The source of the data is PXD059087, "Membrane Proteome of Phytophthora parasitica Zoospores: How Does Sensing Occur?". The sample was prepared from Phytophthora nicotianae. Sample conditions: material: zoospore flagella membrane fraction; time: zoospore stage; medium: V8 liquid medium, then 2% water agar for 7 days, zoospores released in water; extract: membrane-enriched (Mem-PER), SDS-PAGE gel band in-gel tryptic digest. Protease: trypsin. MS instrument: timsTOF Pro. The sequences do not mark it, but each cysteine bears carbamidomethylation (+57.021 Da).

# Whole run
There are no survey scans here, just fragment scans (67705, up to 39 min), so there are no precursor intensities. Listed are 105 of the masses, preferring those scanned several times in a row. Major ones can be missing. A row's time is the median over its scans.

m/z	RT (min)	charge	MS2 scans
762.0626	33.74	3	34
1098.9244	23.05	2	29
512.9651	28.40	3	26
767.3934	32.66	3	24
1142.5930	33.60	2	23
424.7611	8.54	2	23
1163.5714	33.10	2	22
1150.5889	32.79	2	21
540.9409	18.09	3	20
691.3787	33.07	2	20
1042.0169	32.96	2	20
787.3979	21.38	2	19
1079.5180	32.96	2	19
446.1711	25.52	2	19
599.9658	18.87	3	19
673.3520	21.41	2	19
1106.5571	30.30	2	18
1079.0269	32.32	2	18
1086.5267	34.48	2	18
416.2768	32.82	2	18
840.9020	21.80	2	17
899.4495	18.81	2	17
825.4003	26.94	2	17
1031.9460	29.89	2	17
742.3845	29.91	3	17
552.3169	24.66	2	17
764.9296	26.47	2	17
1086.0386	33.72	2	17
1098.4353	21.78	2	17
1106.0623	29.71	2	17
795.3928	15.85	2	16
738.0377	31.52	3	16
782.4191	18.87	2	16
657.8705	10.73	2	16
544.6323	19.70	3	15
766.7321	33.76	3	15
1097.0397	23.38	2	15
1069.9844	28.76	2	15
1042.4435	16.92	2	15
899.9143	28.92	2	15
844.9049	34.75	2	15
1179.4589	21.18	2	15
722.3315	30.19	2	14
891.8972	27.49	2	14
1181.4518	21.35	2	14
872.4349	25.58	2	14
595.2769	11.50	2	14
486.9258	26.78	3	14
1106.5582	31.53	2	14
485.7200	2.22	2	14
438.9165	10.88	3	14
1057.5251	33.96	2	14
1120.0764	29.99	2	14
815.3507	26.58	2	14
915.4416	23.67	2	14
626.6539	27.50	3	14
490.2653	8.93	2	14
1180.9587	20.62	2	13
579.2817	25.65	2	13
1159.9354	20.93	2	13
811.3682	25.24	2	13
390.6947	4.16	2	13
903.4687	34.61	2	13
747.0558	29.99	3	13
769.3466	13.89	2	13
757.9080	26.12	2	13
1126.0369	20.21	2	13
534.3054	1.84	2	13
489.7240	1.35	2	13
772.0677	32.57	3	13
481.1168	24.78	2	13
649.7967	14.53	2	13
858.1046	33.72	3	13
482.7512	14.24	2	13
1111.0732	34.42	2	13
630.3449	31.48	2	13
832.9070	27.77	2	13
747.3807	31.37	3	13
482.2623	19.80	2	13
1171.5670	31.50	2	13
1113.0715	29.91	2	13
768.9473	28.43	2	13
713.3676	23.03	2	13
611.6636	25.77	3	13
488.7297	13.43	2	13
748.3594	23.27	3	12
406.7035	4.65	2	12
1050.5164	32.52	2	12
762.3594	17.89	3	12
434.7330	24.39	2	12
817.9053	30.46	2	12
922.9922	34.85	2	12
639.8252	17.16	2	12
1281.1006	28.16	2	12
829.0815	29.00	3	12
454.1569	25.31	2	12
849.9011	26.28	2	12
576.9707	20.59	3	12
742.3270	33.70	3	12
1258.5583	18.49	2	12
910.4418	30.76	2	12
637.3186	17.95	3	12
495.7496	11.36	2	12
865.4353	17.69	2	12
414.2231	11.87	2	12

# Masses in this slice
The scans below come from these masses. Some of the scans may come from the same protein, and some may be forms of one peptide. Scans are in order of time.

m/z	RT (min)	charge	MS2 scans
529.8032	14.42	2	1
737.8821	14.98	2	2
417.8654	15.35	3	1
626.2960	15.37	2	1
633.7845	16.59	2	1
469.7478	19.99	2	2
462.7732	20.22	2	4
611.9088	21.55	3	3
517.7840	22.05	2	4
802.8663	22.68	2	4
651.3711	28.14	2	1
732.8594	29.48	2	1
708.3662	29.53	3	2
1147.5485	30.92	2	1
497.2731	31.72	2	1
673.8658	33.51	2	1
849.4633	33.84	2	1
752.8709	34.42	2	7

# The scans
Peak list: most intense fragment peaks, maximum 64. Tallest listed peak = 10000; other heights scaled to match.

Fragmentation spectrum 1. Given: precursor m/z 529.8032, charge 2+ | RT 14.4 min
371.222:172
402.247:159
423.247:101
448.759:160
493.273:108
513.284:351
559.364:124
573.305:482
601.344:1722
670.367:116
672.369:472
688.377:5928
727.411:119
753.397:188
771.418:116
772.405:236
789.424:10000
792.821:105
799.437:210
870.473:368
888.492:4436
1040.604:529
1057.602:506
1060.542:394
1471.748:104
Best candidate: GIVTSAQNLR 99%
Peak identities:
371.222:172 "?"
402.247:159 "y3"
423.247:101 "?"
448.759:160 "?"
493.273:108 "?"
513.284:351 "y4-NH3"
559.364:124 "?"
573.305:482 "?"
601.344:1722 "y5"
670.367:116 "y6-H2O"
672.369:472 "?"
688.377:5928 "y6"
727.411:119 "?"
753.397:188 "b8-H2O"
771.418:116 "y7-H2O"
772.405:236 "?"
789.424:10000 "y7"
792.821:105 "?"
799.437:210 "?"
870.473:368 "?"
888.492:4436 "y8"
1040.604:529 "?"
1057.602:506 "?"
1060.542:394 "?"
1471.748:104 "?"

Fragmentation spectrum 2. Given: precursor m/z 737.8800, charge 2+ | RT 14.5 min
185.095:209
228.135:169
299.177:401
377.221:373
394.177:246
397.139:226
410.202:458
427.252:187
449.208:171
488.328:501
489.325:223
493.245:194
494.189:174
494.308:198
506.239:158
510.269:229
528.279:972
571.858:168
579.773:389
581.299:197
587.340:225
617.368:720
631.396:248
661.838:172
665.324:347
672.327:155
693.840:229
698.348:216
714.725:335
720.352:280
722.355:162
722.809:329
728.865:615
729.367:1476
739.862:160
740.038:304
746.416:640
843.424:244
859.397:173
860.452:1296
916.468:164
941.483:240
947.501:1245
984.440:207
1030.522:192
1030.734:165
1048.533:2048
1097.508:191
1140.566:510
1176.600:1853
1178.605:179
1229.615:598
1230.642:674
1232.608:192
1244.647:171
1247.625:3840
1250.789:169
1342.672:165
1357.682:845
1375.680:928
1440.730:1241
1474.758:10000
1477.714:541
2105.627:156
Best candidate: VQAQTSNEELLSR 99%
Peak identities:
185.095:209 "?"
228.135:169 "b2"
299.177:401 "b3"
377.221:373 "?"
394.177:246 "?"
397.139:226 "?"
410.202:458 "b4-NH3"
427.252:187 "?"
449.208:171 "?"
488.328:501 "y4"
489.325:223 "?"
493.245:194 "?"
494.189:174 "?"
494.308:198 "?"
506.239:158 "?"
510.269:229 "b5-H2O"
528.279:972 "b5"
571.858:168 "?"
579.773:389 "?"
581.299:197 "?"
587.340:225 "?"
617.368:720 "y5"
631.396:248 "?"
661.838:172 "?"
665.324:347 "?"
672.327:155 "?"
693.840:229 "?"
698.348:216 "?"
714.725:335 "?"
720.352:280 "?"
722.355:162 "?"
722.809:329 "?"
728.865:615 "precursor-H2O++"
729.367:1476 "b7"
739.862:160 "?"
740.038:304 "?"
746.416:640 "y6"
843.424:244 "y7-NH3"
859.397:173 "?"
860.452:1296 "y7"
916.468:164 "?"
941.483:240 "?"
947.501:1245 "y8"
984.440:207 "?"
1030.522:192 "y9-H2O"
1030.734:165 "?"
1048.533:2048 "y9"
1097.508:191 "?"
1140.566:510 "?"
1176.600:1853 "y10"
1178.605:179 "?"
1229.615:598 "y11-H2O"
1230.642:674 "?"
1232.608:192 "?"
1244.647:171 "?"
1247.625:3840 "y11"
1250.789:169 "?"
1342.672:165 "?"
1357.682:845 "y12-H2O"
1375.680:928 "y12"
1440.730:1241 "?"
1474.758:10000 "precursor"
1477.714:541 "?"
2105.627:156 "?"

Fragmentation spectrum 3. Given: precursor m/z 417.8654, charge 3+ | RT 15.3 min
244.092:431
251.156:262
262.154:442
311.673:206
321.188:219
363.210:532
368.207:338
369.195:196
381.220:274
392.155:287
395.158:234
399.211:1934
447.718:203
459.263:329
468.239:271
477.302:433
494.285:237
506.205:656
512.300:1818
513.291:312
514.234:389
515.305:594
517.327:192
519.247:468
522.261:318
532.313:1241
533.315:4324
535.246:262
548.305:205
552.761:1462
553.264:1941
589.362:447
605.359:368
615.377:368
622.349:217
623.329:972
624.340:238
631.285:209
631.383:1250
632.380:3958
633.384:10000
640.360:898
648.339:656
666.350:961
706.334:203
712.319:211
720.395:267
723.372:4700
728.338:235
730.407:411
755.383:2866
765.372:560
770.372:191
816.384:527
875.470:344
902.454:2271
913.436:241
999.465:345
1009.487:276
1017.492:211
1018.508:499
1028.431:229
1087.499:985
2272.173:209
Best candidate: FSDFDQLHSR 99%
Peak identities:
244.092:431 "?"
251.156:262 "?"
262.154:442 "y2"
311.673:206 "y5-H2O++"
321.188:219 "?"
363.210:532 "?"
368.207:338 "?"
369.195:196 "y6-H2O++"
381.220:274 "?"
392.155:287 "?"
395.158:234 "?"
399.211:1934 "y3"
447.718:203 "?"
459.263:329 "?"
468.239:271 "?"
477.302:433 "?"
494.285:237 "y4-H2O"
506.205:656 "?"
512.300:1818 "y4"
513.291:312 "?"
514.234:389 "?"
515.305:594 "?"
517.327:192 "?"
519.247:468 "?"
522.261:318 "?"
532.313:1241 "?"
533.315:4324 "?"
535.246:262 "?"
548.305:205 "?"
552.761:1462 "y9++"
553.264:1941 "y9++ M+1"
589.362:447 "?"
605.359:368 "?"
615.377:368 "?"
622.349:217 "y5-H2O"
623.329:972 "y5-NH3"
624.340:238 "?"
631.285:209 "?"
631.383:1250 "?"
632.380:3958 "?"
633.384:10000 "?"
640.360:898 "y5"
648.339:656 "?"
666.350:961 "?"
706.334:203 "?"
712.319:211 "?"
720.395:267 "?"
723.372:4700 "?"
728.338:235 "?"
730.407:411 "?"
755.383:2866 "y6"
765.372:560 "?"
770.372:191 "?"
816.384:527 "?"
875.470:344 "?"
902.454:2271 "y7"
913.436:241 "?"
999.465:345 "y8-H2O"
1009.487:276 "?"
1017.492:211 "y8"
1018.508:499 "?"
1028.431:229 "?"
1087.499:985 "y9-NH3"
2272.173:209 "?"

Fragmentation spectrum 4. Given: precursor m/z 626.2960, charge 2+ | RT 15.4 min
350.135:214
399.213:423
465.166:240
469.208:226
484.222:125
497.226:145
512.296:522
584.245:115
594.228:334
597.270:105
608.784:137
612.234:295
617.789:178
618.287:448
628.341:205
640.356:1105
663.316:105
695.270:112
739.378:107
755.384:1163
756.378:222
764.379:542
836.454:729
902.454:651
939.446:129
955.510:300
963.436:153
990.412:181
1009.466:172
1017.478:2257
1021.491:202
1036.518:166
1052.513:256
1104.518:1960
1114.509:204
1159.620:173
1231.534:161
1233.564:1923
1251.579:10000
The same neutral mass as scan 3, in a different charge state and at about the same time. The peaks in common include scan 3's y3, y4, y5, y6, y7 and y8.
Best candidate: FSDFDQLHSR 99%
Peak identities:
350.135:214 "b3"
399.213:423 "y3"
465.166:240 "int(SDFD)"
469.208:226 "?"
484.222:125 "?"
497.226:145 "?"
512.296:522 "y4"
584.245:115 "?"
594.228:334 "b5-H2O"
597.270:105 "?"
608.784:137 "?"
612.234:295 "b5"
617.789:178 "precursor-NH3++"
618.287:448 "?"
628.341:205 "?"
640.356:1105 "y5"
663.316:105 "?"
695.270:112 "?"
739.378:107 "?"
755.384:1163 "y6"
756.378:222 "?"
764.379:542 "?"
836.454:729 "?"
902.454:651 "y7"
939.446:129 "?"
955.510:300 "?"
963.436:153 "?"
990.412:181 "?"
1009.466:172 "?"
1017.478:2257 "y8"
1021.491:202 "?"
1036.518:166 "?"
1052.513:256 "?"
1104.518:1960 "y9"
1114.509:204 "?"
1159.620:173 "?"
1231.534:161 "?"
1233.564:1923 "?"
1251.579:10000 "precursor"

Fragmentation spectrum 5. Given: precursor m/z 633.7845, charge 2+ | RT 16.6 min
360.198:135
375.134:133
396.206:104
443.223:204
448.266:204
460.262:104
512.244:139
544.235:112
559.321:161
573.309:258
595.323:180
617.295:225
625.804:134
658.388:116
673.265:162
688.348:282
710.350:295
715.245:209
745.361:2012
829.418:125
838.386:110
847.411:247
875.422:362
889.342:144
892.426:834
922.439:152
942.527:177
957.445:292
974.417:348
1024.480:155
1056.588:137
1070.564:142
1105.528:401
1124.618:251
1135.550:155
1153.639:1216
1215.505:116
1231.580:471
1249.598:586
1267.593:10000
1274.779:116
Best candidate: ENMFGDNVNAR 99%
Peak identities:
360.198:135 "y3"
375.134:133 "b3"
396.206:104 "?"
443.223:204 "?"
448.266:204 "?"
460.262:104 "?"
512.244:139 "y9++"
544.235:112 "?"
559.321:161 "?"
573.309:258 "y5"
595.323:180 "?"
617.295:225 "?"
625.804:134 "?"
658.388:116 "?"
673.265:162 "?"
688.348:282 "y6"
710.350:295 "?"
715.245:209 "?"
745.361:2012 "y7"
829.418:125 "?"
838.386:110 "?"
847.411:247 "?"
875.422:362 "?"
889.342:144 "b8-H2O"
892.426:834 "y8"
922.439:152 "?"
942.527:177 "?"
957.445:292 "?"
974.417:348 "?"
1024.480:155 "?"
1056.588:137 "?"
1070.564:142 "?"
1105.528:401 "?"
1124.618:251 "?"
1135.550:155 "?"
1153.639:1216 "?"
1215.505:116 "?"
1231.580:471 "?"
1249.598:586 "?"
1267.593:10000 "?"
1274.779:116 "?"

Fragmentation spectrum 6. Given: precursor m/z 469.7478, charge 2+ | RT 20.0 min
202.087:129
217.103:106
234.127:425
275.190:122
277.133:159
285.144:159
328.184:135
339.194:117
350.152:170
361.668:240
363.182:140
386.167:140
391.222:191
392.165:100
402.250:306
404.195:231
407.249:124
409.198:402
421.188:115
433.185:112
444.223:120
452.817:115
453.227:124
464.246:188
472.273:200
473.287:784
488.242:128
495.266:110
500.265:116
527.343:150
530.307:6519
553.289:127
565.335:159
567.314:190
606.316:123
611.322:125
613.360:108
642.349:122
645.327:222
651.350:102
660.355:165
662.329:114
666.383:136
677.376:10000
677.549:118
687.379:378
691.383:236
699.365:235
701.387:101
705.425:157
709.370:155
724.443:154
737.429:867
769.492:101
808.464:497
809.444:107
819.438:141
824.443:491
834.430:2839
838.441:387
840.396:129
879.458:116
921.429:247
Best candidate: NFFGAQVR 99%
Peak identities:
202.087:129 "?"
217.103:106 "?"
234.127:425 "a2"
275.190:122 "?"
277.133:159 "?"
285.144:159 "?"
328.184:135 "?"
339.194:117 "y6++"
350.152:170 "?"
361.668:240 "?"
363.182:140 "?"
386.167:140 "?"
391.222:191 "?"
392.165:100 "b3-NH3"
402.250:306 "y3"
404.195:231 "int(FGAQ)"
407.249:124 "?"
409.198:402 "?"
421.188:115 "?"
433.185:112 "?"
444.223:120 "?"
452.817:115 "?"
453.227:124 "?"
464.246:188 "?"
472.273:200 "?"
473.287:784 "y4"
488.242:128 "?"
495.266:110 "?"
500.265:116 "?"
527.343:150 "?"
530.307:6519 "y5"
553.289:127 "?"
565.335:159 "?"
567.314:190 "?"
606.316:123 "?"
611.322:125 "?"
613.360:108 "?"
642.349:122 "?"
645.327:222 "?"
651.350:102 "?"
660.355:165 "y6-NH3"
662.329:114 "?"
666.383:136 "?"
677.376:10000 "y6"
677.549:118 "?"
687.379:378 "?"
691.383:236 "?"
699.365:235 "?"
701.387:101 "?"
705.425:157 "?"
709.370:155 "?"
724.443:154 "?"
737.429:867 "?"
769.492:101 "?"
808.464:497 "?"
809.444:107 "?"
819.438:141 "?"
824.443:491 "y7"
834.430:2839 "?"
838.441:387 "?"
840.396:129 "?"
879.458:116 "?"
921.429:247 "?"

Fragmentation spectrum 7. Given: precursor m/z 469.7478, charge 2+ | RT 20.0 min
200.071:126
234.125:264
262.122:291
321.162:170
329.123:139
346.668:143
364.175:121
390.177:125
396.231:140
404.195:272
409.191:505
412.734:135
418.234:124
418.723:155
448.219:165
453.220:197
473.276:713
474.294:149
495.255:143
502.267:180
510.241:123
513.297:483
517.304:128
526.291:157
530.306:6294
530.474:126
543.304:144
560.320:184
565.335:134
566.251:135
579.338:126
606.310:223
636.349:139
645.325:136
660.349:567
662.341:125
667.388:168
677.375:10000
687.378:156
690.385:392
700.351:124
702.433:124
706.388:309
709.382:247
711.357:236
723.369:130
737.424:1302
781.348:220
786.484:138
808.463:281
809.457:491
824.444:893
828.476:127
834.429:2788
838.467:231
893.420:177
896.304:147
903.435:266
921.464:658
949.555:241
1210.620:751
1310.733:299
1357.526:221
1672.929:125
Same precursor as scan 6 and at about the same time. Shared peaks include that scan's y4, y5, y6 and y7.
Best candidate: NFFGAQVR 99%
Peak identities:
200.071:126 "?"
234.125:264 "a2"
262.122:291 "b2"
321.162:170 "?"
329.123:139 "?"
346.668:143 "?"
364.175:121 "?"
390.177:125 "?"
396.231:140 "?"
404.195:272 "int(FGAQ)"
409.191:505 "b3"
412.734:135 "?"
418.234:124 "?"
418.723:155 "?"
448.219:165 "?"
453.220:197 "?"
473.276:713 "y4"
474.294:149 "?"
495.255:143 "?"
502.267:180 "?"
510.241:123 "?"
513.297:483 "?"
517.304:128 "?"
526.291:157 "?"
530.306:6294 "y5"
530.474:126 "?"
543.304:144 "?"
560.320:184 "?"
565.335:134 "?"
566.251:135 "?"
579.338:126 "?"
606.310:223 "?"
636.349:139 "?"
645.325:136 "?"
660.349:567 "y6-NH3"
662.341:125 "?"
667.388:168 "?"
677.375:10000 "y6"
687.378:156 "?"
690.385:392 "?"
700.351:124 "?"
702.433:124 "?"
706.388:309 "?"
709.382:247 "?"
711.357:236 "?"
723.369:130 "?"
737.424:1302 "?"
781.348:220 "?"
786.484:138 "?"
808.463:281 "?"
809.457:491 "?"
824.444:893 "y7"
828.476:127 "?"
834.429:2788 "?"
838.467:231 "?"
893.420:177 "?"
896.304:147 "?"
903.435:266 "?"
921.464:658 "?"
949.555:241 "?"
1210.620:751 "?"
1310.733:299 "?"
1357.526:221 "?"
1672.929:125 "?"

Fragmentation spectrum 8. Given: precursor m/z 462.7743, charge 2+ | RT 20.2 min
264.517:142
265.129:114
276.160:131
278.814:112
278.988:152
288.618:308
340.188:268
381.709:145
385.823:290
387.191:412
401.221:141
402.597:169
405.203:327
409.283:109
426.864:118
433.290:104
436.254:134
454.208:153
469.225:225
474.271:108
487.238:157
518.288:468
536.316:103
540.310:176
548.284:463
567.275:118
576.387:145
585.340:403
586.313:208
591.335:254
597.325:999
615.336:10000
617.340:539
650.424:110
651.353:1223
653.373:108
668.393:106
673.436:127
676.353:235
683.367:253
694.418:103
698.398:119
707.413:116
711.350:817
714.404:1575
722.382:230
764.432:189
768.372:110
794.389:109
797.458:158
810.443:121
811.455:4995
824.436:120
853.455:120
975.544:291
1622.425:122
Best candidate: LPVPIEEK 98%
Peak identities:
264.517:142 "?"
265.129:114 "?"
276.160:131 "y2"
278.814:112 "?"
278.988:152 "?"
288.618:308 "?"
340.188:268 "int(PIE)"
381.709:145 "?"
385.823:290 "?"
387.191:412 "y3-H2O"
401.221:141 "?"
402.597:169 "?"
405.203:327 "y3"
409.283:109 "?"
426.864:118 "?"
433.290:104 "?"
436.254:134 "?"
454.208:153 "?"
469.225:225 "?"
474.271:108 "?"
487.238:157 "?"
518.288:468 "y4"
536.316:103 "?"
540.310:176 "?"
548.284:463 "?"
567.275:118 "?"
576.387:145 "?"
585.340:403 "?"
586.313:208 "?"
591.335:254 "?"
597.325:999 "y5-H2O"
615.336:10000 "y5"
617.340:539 "?"
650.424:110 "?"
651.353:1223 "?"
653.373:108 "?"
668.393:106 "?"
673.436:127 "?"
676.353:235 "?"
683.367:253 "?"
694.418:103 "?"
698.398:119 "?"
707.413:116 "?"
711.350:817 "?"
714.404:1575 "y6"
722.382:230 "?"
764.432:189 "?"
768.372:110 "?"
794.389:109 "?"
797.458:158 "?"
810.443:121 "?"
811.455:4995 "y7"
824.436:120 "?"
853.455:120 "?"
975.544:291 "?"
1622.425:122 "?"

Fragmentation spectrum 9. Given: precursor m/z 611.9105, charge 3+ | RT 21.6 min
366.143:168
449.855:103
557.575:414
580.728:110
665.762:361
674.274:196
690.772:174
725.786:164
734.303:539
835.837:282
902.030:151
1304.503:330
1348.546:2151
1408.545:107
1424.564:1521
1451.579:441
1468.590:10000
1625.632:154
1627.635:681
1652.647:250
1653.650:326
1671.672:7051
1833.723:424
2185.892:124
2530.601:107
Best candidate: unknown

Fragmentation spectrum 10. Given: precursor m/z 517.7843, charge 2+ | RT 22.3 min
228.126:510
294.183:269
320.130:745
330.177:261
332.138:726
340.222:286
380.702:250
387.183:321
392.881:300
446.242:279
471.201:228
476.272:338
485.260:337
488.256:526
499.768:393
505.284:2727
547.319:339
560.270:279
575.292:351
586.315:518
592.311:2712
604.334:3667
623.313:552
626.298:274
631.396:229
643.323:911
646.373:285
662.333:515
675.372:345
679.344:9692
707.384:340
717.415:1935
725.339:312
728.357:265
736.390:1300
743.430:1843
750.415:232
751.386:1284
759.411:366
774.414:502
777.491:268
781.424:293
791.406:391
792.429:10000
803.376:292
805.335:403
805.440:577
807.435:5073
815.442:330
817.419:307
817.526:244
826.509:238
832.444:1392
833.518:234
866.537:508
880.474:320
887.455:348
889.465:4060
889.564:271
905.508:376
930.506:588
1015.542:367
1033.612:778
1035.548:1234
Best candidate: ELLSSPNFK 95%
Peak identities:
228.126:510 "?"
294.183:269 "y2"
320.130:745 "?"
330.177:261 "?"
332.138:726 "?"
340.222:286 "?"
380.702:250 "?"
387.183:321 "?"
392.881:300 "?"
446.242:279 "?"
471.201:228 "?"
476.272:338 "?"
485.260:337 "?"
488.256:526 "y4-NH3"
499.768:393 "?"
505.284:2727 "y4"
547.319:339 "?"
560.270:279 "?"
575.292:351 "?"
586.315:518 "?"
592.311:2712 "y5"
604.334:3667 "?"
623.313:552 "?"
626.298:274 "?"
631.396:229 "?"
643.323:911 "?"
646.373:285 "?"
662.333:515 "?"
675.372:345 "?"
679.344:9692 "y6"
707.384:340 "?"
717.415:1935 "?"
725.339:312 "?"
728.357:265 "?"
736.390:1300 "?"
743.430:1843 "?"
750.415:232 "?"
751.386:1284 "?"
759.411:366 "?"
774.414:502 "y7-H2O"
777.491:268 "?"
781.424:293 "?"
791.406:391 "?"
792.429:10000 "y7"
803.376:292 "?"
805.335:403 "?"
805.440:577 "?"
807.435:5073 "?"
815.442:330 "?"
817.419:307 "?"
817.526:244 "?"
826.509:238 "?"
832.444:1392 "?"
833.518:234 "?"
866.537:508 "?"
880.474:320 "?"
887.455:348 "?"
889.465:4060 "?"
889.564:271 "?"
905.508:376 "y8"
930.506:588 "?"
1015.542:367 "?"
1033.612:778 "?"
1035.548:1234 "?"

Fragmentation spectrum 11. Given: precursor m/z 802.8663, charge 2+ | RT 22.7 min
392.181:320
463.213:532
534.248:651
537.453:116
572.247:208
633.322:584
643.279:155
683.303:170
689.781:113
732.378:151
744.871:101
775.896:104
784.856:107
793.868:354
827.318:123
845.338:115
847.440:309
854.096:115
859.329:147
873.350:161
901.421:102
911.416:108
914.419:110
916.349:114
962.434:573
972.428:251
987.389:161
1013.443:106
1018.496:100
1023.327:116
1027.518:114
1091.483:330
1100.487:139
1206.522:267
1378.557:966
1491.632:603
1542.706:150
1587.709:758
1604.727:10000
Best candidate: LIGDDEDDVVAAGCR 99%
Peak identities:
392.181:320 "?"
463.213:532 "y4"
534.248:651 "y5"
537.453:116 "?"
572.247:208 "?"
633.322:584 "y6"
643.279:155 "?"
683.303:170 "?"
689.781:113 "y13++"
732.378:151 "y7"
744.871:101 "?"
775.896:104 "?"
784.856:107 "?"
793.868:354 "precursor-H2O++"
827.318:123 "?"
845.338:115 "?"
847.440:309 "?"
854.096:115 "?"
859.329:147 "?"
873.350:161 "b8"
901.421:102 "?"
911.416:108 "?"
914.419:110 "?"
916.349:114 "?"
962.434:573 "y9"
972.428:251 "b9"
987.389:161 "?"
1013.443:106 "?"
1018.496:100 "?"
1023.327:116 "?"
1027.518:114 "?"
1091.483:330 "y10"
1100.487:139 "?"
1206.522:267 "y11"
1378.557:966 "y13"
1491.632:603 "y14"
1542.706:150 "?"
1587.709:758 "?"
1604.727:10000 "precursor"

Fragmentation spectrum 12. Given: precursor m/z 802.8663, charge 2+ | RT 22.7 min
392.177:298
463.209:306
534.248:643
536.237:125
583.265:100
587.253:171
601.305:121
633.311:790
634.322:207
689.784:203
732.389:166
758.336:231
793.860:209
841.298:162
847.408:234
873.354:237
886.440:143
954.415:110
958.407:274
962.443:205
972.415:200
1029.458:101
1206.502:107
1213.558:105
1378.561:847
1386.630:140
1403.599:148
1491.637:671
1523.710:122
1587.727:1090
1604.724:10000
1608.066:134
Same precursor as scan 11 and at about the same time. Shared peaks include scan 11's y5, y6, y7, y9, y11, y13, y13++ and y14.
Best candidate: LIGDDEDDVVAAGCR 99%
Peak identities:
392.177:298 "y3"
463.209:306 "y4"
534.248:643 "y5"
536.237:125 "?"
583.265:100 "?"
587.253:171 "?"
601.305:121 "?"
633.311:790 "y6"
634.322:207 "?"
689.784:203 "y13++"
732.389:166 "y7"
758.336:231 "?"
793.860:209 "precursor-H2O++"
841.298:162 "?"
847.408:234 "y8"
873.354:237 "b8"
886.440:143 "?"
954.415:110 "b9-H2O"
958.407:274 "?"
962.443:205 "y9"
972.415:200 "b9"
1029.458:101 "?"
1206.502:107 "y11"
1213.558:105 "b12"
1378.561:847 "y13"
1386.630:140 "?"
1403.599:148 "?"
1491.637:671 "y14"
1523.710:122 "?"
1587.727:1090 "?"
1604.724:10000 "precursor"
1608.066:134 "?"

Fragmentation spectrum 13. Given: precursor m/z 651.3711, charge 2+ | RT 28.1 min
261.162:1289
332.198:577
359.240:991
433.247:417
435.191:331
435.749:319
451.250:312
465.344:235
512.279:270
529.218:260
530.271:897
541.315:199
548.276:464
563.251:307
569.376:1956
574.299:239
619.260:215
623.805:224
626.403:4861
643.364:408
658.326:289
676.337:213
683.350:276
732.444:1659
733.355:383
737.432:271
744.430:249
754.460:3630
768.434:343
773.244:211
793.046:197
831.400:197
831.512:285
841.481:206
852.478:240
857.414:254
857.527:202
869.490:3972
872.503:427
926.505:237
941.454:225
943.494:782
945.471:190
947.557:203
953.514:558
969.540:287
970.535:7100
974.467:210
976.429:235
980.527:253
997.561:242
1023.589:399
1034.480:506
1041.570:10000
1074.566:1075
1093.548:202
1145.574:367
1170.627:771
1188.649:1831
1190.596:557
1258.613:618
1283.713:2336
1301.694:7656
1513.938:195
Best candidate: LFATDQGPILAR 99%
Peak identities:
261.162:1289 "b2"
332.198:577 "b3"
359.240:991 "y3"
433.247:417 "b4"
435.191:331 "int(FATD)"
435.749:319 "?"
451.250:312 "?"
465.344:235 "?"
512.279:270 "y10-H2O++"
529.218:260 "?"
530.271:897 "b5-H2O"
541.315:199 "?"
548.276:464 "b5"
563.251:307 "?"
569.376:1956 "y5"
574.299:239 "?"
619.260:215 "?"
623.805:224 "?"
626.403:4861 "y6"
643.364:408 "?"
658.326:289 "b6-H2O"
676.337:213 "b6"
683.350:276 "?"
732.444:1659 "?"
733.355:383 "b7"
737.432:271 "y7-NH3"
744.430:249 "?"
754.460:3630 "y7"
768.434:343 "?"
773.244:211 "?"
793.046:197 "?"
831.400:197 "?"
831.512:285 "?"
841.481:206 "?"
852.478:240 "?"
857.414:254 "?"
857.527:202 "?"
869.490:3972 "y8"
872.503:427 "?"
926.505:237 "?"
941.454:225 "?"
943.494:782 "b9"
945.471:190 "?"
947.557:203 "?"
953.514:558 "y9-NH3"
969.540:287 "?"
970.535:7100 "y9"
974.467:210 "?"
976.429:235 "?"
980.527:253 "?"
997.561:242 "?"
1023.589:399 "?"
1034.480:506 "?"
1041.570:10000 "y10"
1074.566:1075 "?"
1093.548:202 "?"
1145.574:367 "?"
1170.627:771 "y11-H2O"
1188.649:1831 "y11"
1190.596:557 "?"
1258.613:618 "?"
1283.713:2336 "?"
1301.694:7656 "?"
1513.938:195 "?"

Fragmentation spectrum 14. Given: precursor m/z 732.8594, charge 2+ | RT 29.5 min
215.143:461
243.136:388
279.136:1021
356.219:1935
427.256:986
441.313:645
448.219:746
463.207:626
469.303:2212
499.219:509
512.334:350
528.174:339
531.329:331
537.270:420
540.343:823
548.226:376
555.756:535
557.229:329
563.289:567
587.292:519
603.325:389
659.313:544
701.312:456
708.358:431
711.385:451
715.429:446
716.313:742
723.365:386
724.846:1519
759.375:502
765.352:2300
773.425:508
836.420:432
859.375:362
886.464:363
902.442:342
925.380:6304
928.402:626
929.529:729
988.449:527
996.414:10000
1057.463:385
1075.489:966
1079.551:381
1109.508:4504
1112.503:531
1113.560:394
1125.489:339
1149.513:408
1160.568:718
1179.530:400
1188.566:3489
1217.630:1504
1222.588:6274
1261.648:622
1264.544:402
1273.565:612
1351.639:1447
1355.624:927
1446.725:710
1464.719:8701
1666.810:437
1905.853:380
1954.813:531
Best candidate: IELLACSDVEGMK 99%
Peak identities:
215.143:461 "a2"
243.136:388 "b2"
279.136:1021 "?"
356.219:1935 "b3"
427.256:986 "int(ELLA)"
441.313:645 "a4"
448.219:746 "?"
463.207:626 "?"
469.303:2212 "b4"
499.219:509 "?"
512.334:350 "?"
528.174:339 "?"
531.329:331 "?"
537.270:420 "?"
540.343:823 "b5"
548.226:376 "?"
555.756:535 "?"
557.229:329 "?"
563.289:567 "y5"
587.292:519 "?"
603.325:389 "?"
659.313:544 "?"
701.312:456 "?"
708.358:431 "?"
711.385:451 "?"
715.429:446 "?"
716.313:742 "?"
723.365:386 "?"
724.846:1519 "?"
759.375:502 "?"
765.352:2300 "y7"
773.425:508 "?"
836.420:432 "?"
859.375:362 "?"
886.464:363 "?"
902.442:342 "b8"
925.380:6304 "y8"
928.402:626 "?"
929.529:729 "?"
988.449:527 "?"
996.414:10000 "y9"
1057.463:385 "?"
1075.489:966 "?"
1079.551:381 "?"
1109.508:4504 "y10"
1112.503:531 "?"
1113.560:394 "?"
1125.489:339 "?"
1149.513:408 "?"
1160.568:718 "?"
1179.530:400 "?"
1188.566:3489 "?"
1217.630:1504 "?"
1222.588:6274 "y11"
1261.648:622 "?"
1264.544:402 "?"
1273.565:612 "?"
1351.639:1447 "y12"
1355.624:927 "?"
1446.725:710 "?"
1464.719:8701 "precursor"
1666.810:437 "?"
1905.853:380 "?"
1954.813:531 "?"

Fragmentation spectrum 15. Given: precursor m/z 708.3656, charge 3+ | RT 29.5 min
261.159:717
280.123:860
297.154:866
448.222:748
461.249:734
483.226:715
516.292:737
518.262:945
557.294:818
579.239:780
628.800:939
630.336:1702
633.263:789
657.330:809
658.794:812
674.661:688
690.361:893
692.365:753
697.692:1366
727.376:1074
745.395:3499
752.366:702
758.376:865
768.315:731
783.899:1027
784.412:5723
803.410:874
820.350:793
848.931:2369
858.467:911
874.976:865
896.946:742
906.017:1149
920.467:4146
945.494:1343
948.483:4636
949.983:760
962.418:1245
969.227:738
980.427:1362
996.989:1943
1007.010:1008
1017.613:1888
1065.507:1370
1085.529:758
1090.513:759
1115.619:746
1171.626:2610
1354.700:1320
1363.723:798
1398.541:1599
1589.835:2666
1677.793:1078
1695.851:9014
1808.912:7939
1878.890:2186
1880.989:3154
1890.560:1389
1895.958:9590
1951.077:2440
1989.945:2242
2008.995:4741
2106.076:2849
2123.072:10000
Best candidate: LNSLENAEHVASLLNQQDK 99%
Peak identities:
261.159:717 "?"
280.123:860 "?"
297.154:866 "b3-H2O"
448.222:748 "?"
461.249:734 "?"
483.226:715 "?"
516.292:737 "?"
518.262:945 "y4"
557.294:818 "b5"
579.239:780 "?"
628.800:939 "?"
630.336:1702 "?"
633.263:789 "?"
657.330:809 "?"
658.794:812 "?"
674.661:688 "?"
690.361:893 "?"
692.365:753 "?"
697.692:1366 "?"
727.376:1074 "y6-H2O"
745.395:3499 "y6"
752.366:702 "?"
758.376:865 "?"
768.315:731 "?"
783.899:1027 "y14++"
784.412:5723 "?"
803.410:874 "b15++"
820.350:793 "?"
848.931:2369 "?"
858.467:911 "y7"
874.976:865 "?"
896.946:742 "?"
906.017:1149 "?"
920.467:4146 "?"
945.494:1343 "y8"
948.483:4636 "y17++"
949.983:760 "?"
962.418:1245 "?"
969.227:738 "?"
980.427:1362 "?"
996.989:1943 "y18-NH3++"
1007.010:1008 "?"
1017.613:1888 "?"
1065.507:1370 "?"
1085.529:758 "?"
1090.513:759 "b10-NH3"
1115.619:746 "y10"
1171.626:2610 "?"
1354.700:1320 "?"
1363.723:798 "y12-H2O"
1398.541:1599 "?"
1589.835:2666 "?"
1677.793:1078 "y15-H2O"
1695.851:9014 "y15"
1808.912:7939 "y16"
1878.890:2186 "y17-NH3"
1880.989:3154 "?"
1890.560:1389 "?"
1895.958:9590 "y17"
1951.077:2440 "?"
1989.945:2242 "?"
2008.995:4741 "?"
2106.076:2849 "?"
2123.072:10000 "precursor"

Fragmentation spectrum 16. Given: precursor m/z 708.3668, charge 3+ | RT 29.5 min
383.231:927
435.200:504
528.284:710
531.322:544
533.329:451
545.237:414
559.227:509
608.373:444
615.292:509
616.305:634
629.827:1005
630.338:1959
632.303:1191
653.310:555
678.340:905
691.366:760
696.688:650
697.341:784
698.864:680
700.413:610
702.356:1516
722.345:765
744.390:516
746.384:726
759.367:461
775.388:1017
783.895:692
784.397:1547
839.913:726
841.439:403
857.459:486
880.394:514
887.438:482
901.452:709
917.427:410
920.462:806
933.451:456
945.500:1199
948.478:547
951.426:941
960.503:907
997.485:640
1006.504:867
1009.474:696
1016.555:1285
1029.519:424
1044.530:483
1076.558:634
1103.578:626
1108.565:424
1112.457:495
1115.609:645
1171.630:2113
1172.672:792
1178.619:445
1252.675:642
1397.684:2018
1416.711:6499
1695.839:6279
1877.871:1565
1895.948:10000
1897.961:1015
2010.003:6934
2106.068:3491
Same precursor as scan 15 and at about the same time. Recurring here: that scan's y8, y10, y14++, y15, y17 and y17++.
Best candidate: LNSLENAEHVASLLNQQDK 99%
Peak identities:
383.231:927 "?"
435.200:504 "?"
528.284:710 "?"
531.322:544 "?"
533.329:451 "?"
545.237:414 "?"
559.227:509 "?"
608.373:444 "?"
615.292:509 "?"
616.305:634 "?"
629.827:1005 "?"
630.338:1959 "?"
632.303:1191 "y5"
653.310:555 "?"
678.340:905 "?"
691.366:760 "y12++"
696.688:650 "?"
697.341:784 "?"
698.864:680 "?"
700.413:610 "?"
702.356:1516 "precursor-H2O+++"
722.345:765 "?"
744.390:516 "?"
746.384:726 "b14++"
759.367:461 "?"
775.388:1017 "y14-NH3++"
783.895:692 "y14++"
784.397:1547 "?"
839.913:726 "y15-NH3++"
841.439:403 "y7-NH3"
857.459:486 "?"
880.394:514 "?"
887.438:482 "?"
901.452:709 "?"
917.427:410 "?"
920.462:806 "?"
933.451:456 "?"
945.500:1199 "y8"
948.478:547 "y17++"
951.426:941 "?"
960.503:907 "?"
997.485:640 "?"
1006.504:867 "?"
1009.474:696 "?"
1016.555:1285 "y9"
1029.519:424 "?"
1044.530:483 "?"
1076.558:634 "?"
1103.578:626 "?"
1108.565:424 "?"
1112.457:495 "?"
1115.609:645 "y10"
1171.630:2113 "?"
1172.672:792 "?"
1178.619:445 "?"
1252.675:642 "y11"
1397.684:2018 "?"
1416.711:6499 "?"
1695.839:6279 "y15"
1877.871:1565 "?"
1895.948:10000 "y17"
1897.961:1015 "?"
2010.003:6934 "y18"
2106.068:3491 "?"

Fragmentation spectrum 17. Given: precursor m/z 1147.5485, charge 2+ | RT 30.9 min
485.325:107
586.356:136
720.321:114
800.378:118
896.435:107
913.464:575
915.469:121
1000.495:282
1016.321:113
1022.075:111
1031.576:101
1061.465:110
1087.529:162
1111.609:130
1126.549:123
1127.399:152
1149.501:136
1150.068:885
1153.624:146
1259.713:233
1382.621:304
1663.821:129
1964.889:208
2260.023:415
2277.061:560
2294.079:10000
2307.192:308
Best candidate: AVSALDENISSFDDEDTPAAVK 60%
Peak identities:
485.325:107 "?"
586.356:136 "y6"
720.321:114 "?"
800.378:118 "b8"
896.435:107 "b9-NH3"
913.464:575 "b9"
915.469:121 "?"
1000.495:282 "b10"
1016.321:113 "?"
1022.075:111 "?"
1031.576:101 "?"
1061.465:110 "?"
1087.529:162 "b11"
1111.609:130 "?"
1126.549:123 "?"
1127.399:152 "?"
1149.501:136 "?"
1150.068:885 "?"
1153.624:146 "?"
1259.713:233 "?"
1382.621:304 "?"
1663.821:129 "?"
1964.889:208 "?"
2260.023:415 "?"
2277.061:560 "?"
2294.079:10000 "precursor"
2307.192:308 "?"

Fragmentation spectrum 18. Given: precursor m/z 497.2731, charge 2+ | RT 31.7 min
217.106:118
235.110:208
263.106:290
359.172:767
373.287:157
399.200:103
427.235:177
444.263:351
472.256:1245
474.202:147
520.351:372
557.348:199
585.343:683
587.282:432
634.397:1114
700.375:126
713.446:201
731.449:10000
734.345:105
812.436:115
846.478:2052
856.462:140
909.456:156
Best candidate: FDPNFLIK 99%
Peak identities:
217.106:118 "?"
235.110:208 "a2"
263.106:290 "b2"
359.172:767 "int(PNF)"
373.287:157 "y3"
399.200:103 "?"
427.235:177 "?"
444.263:351 "?"
472.256:1245 "int(PNFL)"
474.202:147 "b4"
520.351:372 "y4"
557.348:199 "?"
585.343:683 "int(PNFLI)"
587.282:432 "?"
634.397:1114 "y5"
700.375:126 "?"
713.446:201 "?"
731.449:10000 "y6"
734.345:105 "b6"
812.436:115 "?"
846.478:2052 "y7"
856.462:140 "?"
909.456:156 "?"

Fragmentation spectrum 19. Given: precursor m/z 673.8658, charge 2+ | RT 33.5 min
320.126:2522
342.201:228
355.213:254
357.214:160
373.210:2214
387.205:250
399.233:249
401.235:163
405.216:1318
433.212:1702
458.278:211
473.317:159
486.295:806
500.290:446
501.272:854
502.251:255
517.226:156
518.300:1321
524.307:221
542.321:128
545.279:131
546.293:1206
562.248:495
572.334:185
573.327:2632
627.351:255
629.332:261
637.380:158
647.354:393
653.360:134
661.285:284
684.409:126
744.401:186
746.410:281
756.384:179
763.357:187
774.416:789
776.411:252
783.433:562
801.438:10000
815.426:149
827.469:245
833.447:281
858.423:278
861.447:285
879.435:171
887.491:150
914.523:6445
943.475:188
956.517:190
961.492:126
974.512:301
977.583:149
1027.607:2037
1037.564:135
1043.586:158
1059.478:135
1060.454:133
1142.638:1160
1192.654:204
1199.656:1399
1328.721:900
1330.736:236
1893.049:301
Best candidate: FGDLIEVSLPEK 99%
Peak identities:
320.126:2522 "b3"
342.201:228 "int(DLI)"
355.213:254 "?"
357.214:160 "?"
373.210:2214 "y3"
387.205:250 "?"
399.233:249 "?"
401.235:163 "?"
405.216:1318 "a4"
433.212:1702 "b4"
458.278:211 "?"
473.317:159 "?"
486.295:806 "y4"
500.290:446 "?"
501.272:854 "?"
502.251:255 "?"
517.226:156 "?"
518.300:1321 "a5"
524.307:221 "?"
542.321:128 "?"
545.279:131 "?"
546.293:1206 "b5"
562.248:495 "?"
572.334:185 "?"
573.327:2632 "y5"
627.351:255 "?"
629.332:261 "?"
637.380:158 "?"
647.354:393 "?"
653.360:134 "?"
661.285:284 "?"
684.409:126 "?"
744.401:186 "?"
746.410:281 "?"
756.384:179 "?"
763.357:187 "?"
774.416:789 "?"
776.411:252 "?"
783.433:562 "y7-H2O"
801.438:10000 "y7"
815.426:149 "?"
827.469:245 "?"
833.447:281 "a8"
858.423:278 "?"
861.447:285 "b8"
879.435:171 "?"
887.491:150 "?"
914.523:6445 "y8"
943.475:188 "?"
956.517:190 "b9-H2O"
961.492:126 "?"
974.512:301 "?"
977.583:149 "?"
1027.607:2037 "y9"
1037.564:135 "?"
1043.586:158 "?"
1059.478:135 "?"
1060.454:133 "?"
1142.638:1160 "y10"
1192.654:204 "?"
1199.656:1399 "y11"
1328.721:900 "?"
1330.736:236 "?"
1893.049:301 "?"

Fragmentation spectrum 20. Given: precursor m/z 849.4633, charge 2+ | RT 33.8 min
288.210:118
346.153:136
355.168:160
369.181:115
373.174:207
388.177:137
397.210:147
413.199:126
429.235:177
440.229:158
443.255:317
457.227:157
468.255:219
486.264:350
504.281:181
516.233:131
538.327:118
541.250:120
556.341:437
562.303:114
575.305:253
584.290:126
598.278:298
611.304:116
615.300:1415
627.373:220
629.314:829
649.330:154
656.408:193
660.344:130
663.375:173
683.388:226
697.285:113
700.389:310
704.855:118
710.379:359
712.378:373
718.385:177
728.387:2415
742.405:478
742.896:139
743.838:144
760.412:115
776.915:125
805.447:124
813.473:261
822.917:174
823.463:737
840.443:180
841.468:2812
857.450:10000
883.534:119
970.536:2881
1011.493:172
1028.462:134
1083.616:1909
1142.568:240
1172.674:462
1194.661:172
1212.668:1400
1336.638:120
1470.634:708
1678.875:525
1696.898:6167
Best candidate: VDASLELLPNAATDIR 99%
Peak identities:
288.210:118 "?"
346.153:136 "?"
355.168:160 "b4-H2O"
369.181:115 "?"
373.174:207 "b4"
388.177:137 "?"
397.210:147 "?"
413.199:126 "?"
429.235:177 "y8++"
440.229:158 "?"
443.255:317 "int(SLEL)"
457.227:157 "?"
468.255:219 "?"
486.264:350 "b5"
504.281:181 "y4"
516.233:131 "?"
538.327:118 "?"
541.250:120 "?"
556.341:437 "?"
562.303:114 "?"
575.305:253 "y5"
584.290:126 "?"
598.278:298 "?"
611.304:116 "?"
615.300:1415 "b6"
627.373:220 "?"
629.314:829 "?"
649.330:154 "?"
656.408:193 "?"
660.344:130 "?"
663.375:173 "y12++"
683.388:226 "?"
697.285:113 "?"
700.389:310 "a7"
704.855:118 "?"
710.379:359 "b7-H2O"
712.378:373 "?"
718.385:177 "?"
728.387:2415 "b7"
742.405:478 "y14++"
742.896:139 "?"
743.838:144 "?"
760.412:115 "?"
776.915:125 "?"
805.447:124 "?"
813.473:261 "a8"
822.917:174 "?"
823.463:737 "b8-H2O"
840.443:180 "precursor-H2O++"
841.468:2812 "b8"
857.450:10000 "y8"
883.534:119 "?"
970.536:2881 "y9"
1011.493:172 "?"
1028.462:134 "?"
1083.616:1909 "y10"
1142.568:240 "?"
1172.674:462 "?"
1194.661:172 "y11-H2O"
1212.668:1400 "y11"
1336.638:120 "?"
1470.634:708 "?"
1678.875:525 "?"
1696.898:6167 "?"

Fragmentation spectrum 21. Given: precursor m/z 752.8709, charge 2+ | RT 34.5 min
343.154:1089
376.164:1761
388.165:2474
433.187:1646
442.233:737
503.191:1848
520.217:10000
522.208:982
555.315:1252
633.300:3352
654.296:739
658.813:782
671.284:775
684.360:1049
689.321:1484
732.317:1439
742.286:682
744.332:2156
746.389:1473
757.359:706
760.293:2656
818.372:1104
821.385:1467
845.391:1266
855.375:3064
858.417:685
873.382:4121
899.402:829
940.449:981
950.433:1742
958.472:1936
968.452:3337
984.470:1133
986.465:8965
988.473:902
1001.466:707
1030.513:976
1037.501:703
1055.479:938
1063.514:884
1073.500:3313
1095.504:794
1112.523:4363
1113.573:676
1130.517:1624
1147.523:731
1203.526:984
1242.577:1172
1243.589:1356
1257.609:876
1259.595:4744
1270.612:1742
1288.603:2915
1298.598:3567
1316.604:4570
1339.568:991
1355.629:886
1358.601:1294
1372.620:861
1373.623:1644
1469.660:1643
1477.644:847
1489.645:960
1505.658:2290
Best candidate: MYQRRHEELDK 35%; alternatively EDEKLAAM[+15.9949]PEAQR via the M+1 peak 20%
Peak identities, assuming the first:
343.154:1089 "?"
376.164:1761 "?"
388.165:2474 "?"
433.187:1646 "?"
442.233:737 "?"
503.191:1848 "?"
520.217:10000 "?"
522.208:982 "?"
555.315:1252 "?"
633.300:3352 "y5"
654.296:739 "?"
658.813:782 "?"
671.284:775 "?"
684.360:1049 "?"
689.321:1484 "?"
732.317:1439 "?"
742.286:682 "?"
744.332:2156 "?"
746.389:1473 "?"
757.359:706 "?"
760.293:2656 "?"
818.372:1104 "?"
821.385:1467 "?"
845.391:1266 "?"
855.375:3064 "?"
858.417:685 "?"
873.382:4121 "?"
899.402:829 "?"
940.449:981 "?"
950.433:1742 "?"
958.472:1936 "?"
968.452:3337 "?"
984.470:1133 "?"
986.465:8965 "?"
988.473:902 "?"
1001.466:707 "b7"
1030.513:976 "?"
1037.501:703 "?"
1055.479:938 "?"
1063.514:884 "?"
1073.500:3313 "?"
1095.504:794 "?"
1112.523:4363 "b8-H2O"
1113.573:676 "?"
1130.517:1624 "b8"
1147.523:731 "?"
1203.526:984 "?"
1242.577:1172 "?"
1243.589:1356 "b9"
1257.609:876 "?"
1259.595:4744 "?"
1270.612:1742 "?"
1288.603:2915 "?"
1298.598:3567 "?"
1316.604:4570 "?"
1339.568:991 "?"
1355.629:886 "?"
1358.601:1294 "b10"
1372.620:861 "?"
1373.623:1644 "?"
1469.660:1643 "?"
1477.644:847 "?"
1489.645:960 "?"
1505.658:2290 "?"

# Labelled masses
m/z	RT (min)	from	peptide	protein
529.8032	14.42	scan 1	GIVTSAQNLR	histidine--tRNA ligase (W2JQ25)
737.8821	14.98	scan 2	VQAQTSNEELLSR	PX domain-containing protein (W2NRZ0)
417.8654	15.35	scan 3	FSDFDQLHSR	PX domain-containing protein (W2NRZ0)
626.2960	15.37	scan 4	FSDFDQLHSR	PX domain-containing protein (W2NRZ0)
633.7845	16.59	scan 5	ENMFGDNVNAR	histidine--tRNA ligase (W2JQ25)
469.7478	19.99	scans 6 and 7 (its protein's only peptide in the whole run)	NFFGAQVR	glutaminase (W2IJZ1) (rests on one peptide)
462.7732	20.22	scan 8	LPVPIEEK	UDENN domain-containing protein (W2MMP3)
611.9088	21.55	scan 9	unassigned	-
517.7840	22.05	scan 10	ELLSSPNFK	Mitochondrial import inner membrane translocase subunit (A0A0W8DNH5)
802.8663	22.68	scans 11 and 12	LIGDDEDDVVAAGCR	Mitochondrial import inner membrane translocase subunit (A0A0W8DNH5)
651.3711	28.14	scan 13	LFATDQGPILAR	GOST seven transmembrane domain-containing protein (W2NDX4)
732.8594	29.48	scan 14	IELLACSDVEGMK	GOST seven transmembrane domain-containing protein (W2NDX4)
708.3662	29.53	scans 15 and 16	LNSLENAEHVASLLNQQDK	histidine--tRNA ligase (W2JQ25)
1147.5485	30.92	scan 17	AVSALDENISSFDDEDTPAAVK (uncertain)	Mitochondrial import inner membrane translocase subunit (A0A0W8DNH5), if the peptide is right
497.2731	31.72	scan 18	FDPNFLIK	PX domain-containing protein (W2NRZ0)
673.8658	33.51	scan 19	FGDLIEVSLPEK	PX domain-containing protein (W2NRZ0)
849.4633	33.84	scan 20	VDASLELLPNAATDIR	UDENN domain-containing protein (W2MMP3)
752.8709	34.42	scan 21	MYQRRHEELDK (only a guess)	-

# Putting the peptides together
- Scans 1, 5, 15 and 16: 3 peptides of histidine--tRNA ligase (L916_02576, W2JQ25). These scans cover residues 75-93, 171-180 and 668-678 of its 885 residues.
- Scans 2, 3, 4, 18 and 19: 4 peptides of PX domain-containing protein (L914_04877, W2NRZ0). These scans cover residues 39-48, 53-64, 70-77 and 206-218 of its 303 residues.
- Scans 8 and 20: 2 peptides of UDENN domain-containing protein (L914_15878, W2MMP3). These scans cover residues 113-128 and 144-151 of its 1329 residues.
- Scans 10, 11 and 12: 2 peptides of Mitochondrial import inner membrane translocase subunit (AM588_10010153, A0A0W8DNH5). These scans cover residues 76-84 and 141-155 of its 486 residues. Scan 17 may belong here too.
- Scans 13 and 14: 2 peptides of GOST seven transmembrane domain-containing protein (L914_08365, W2NDX4). These scans cover residues 41-52 and 96-108 of its 496 residues.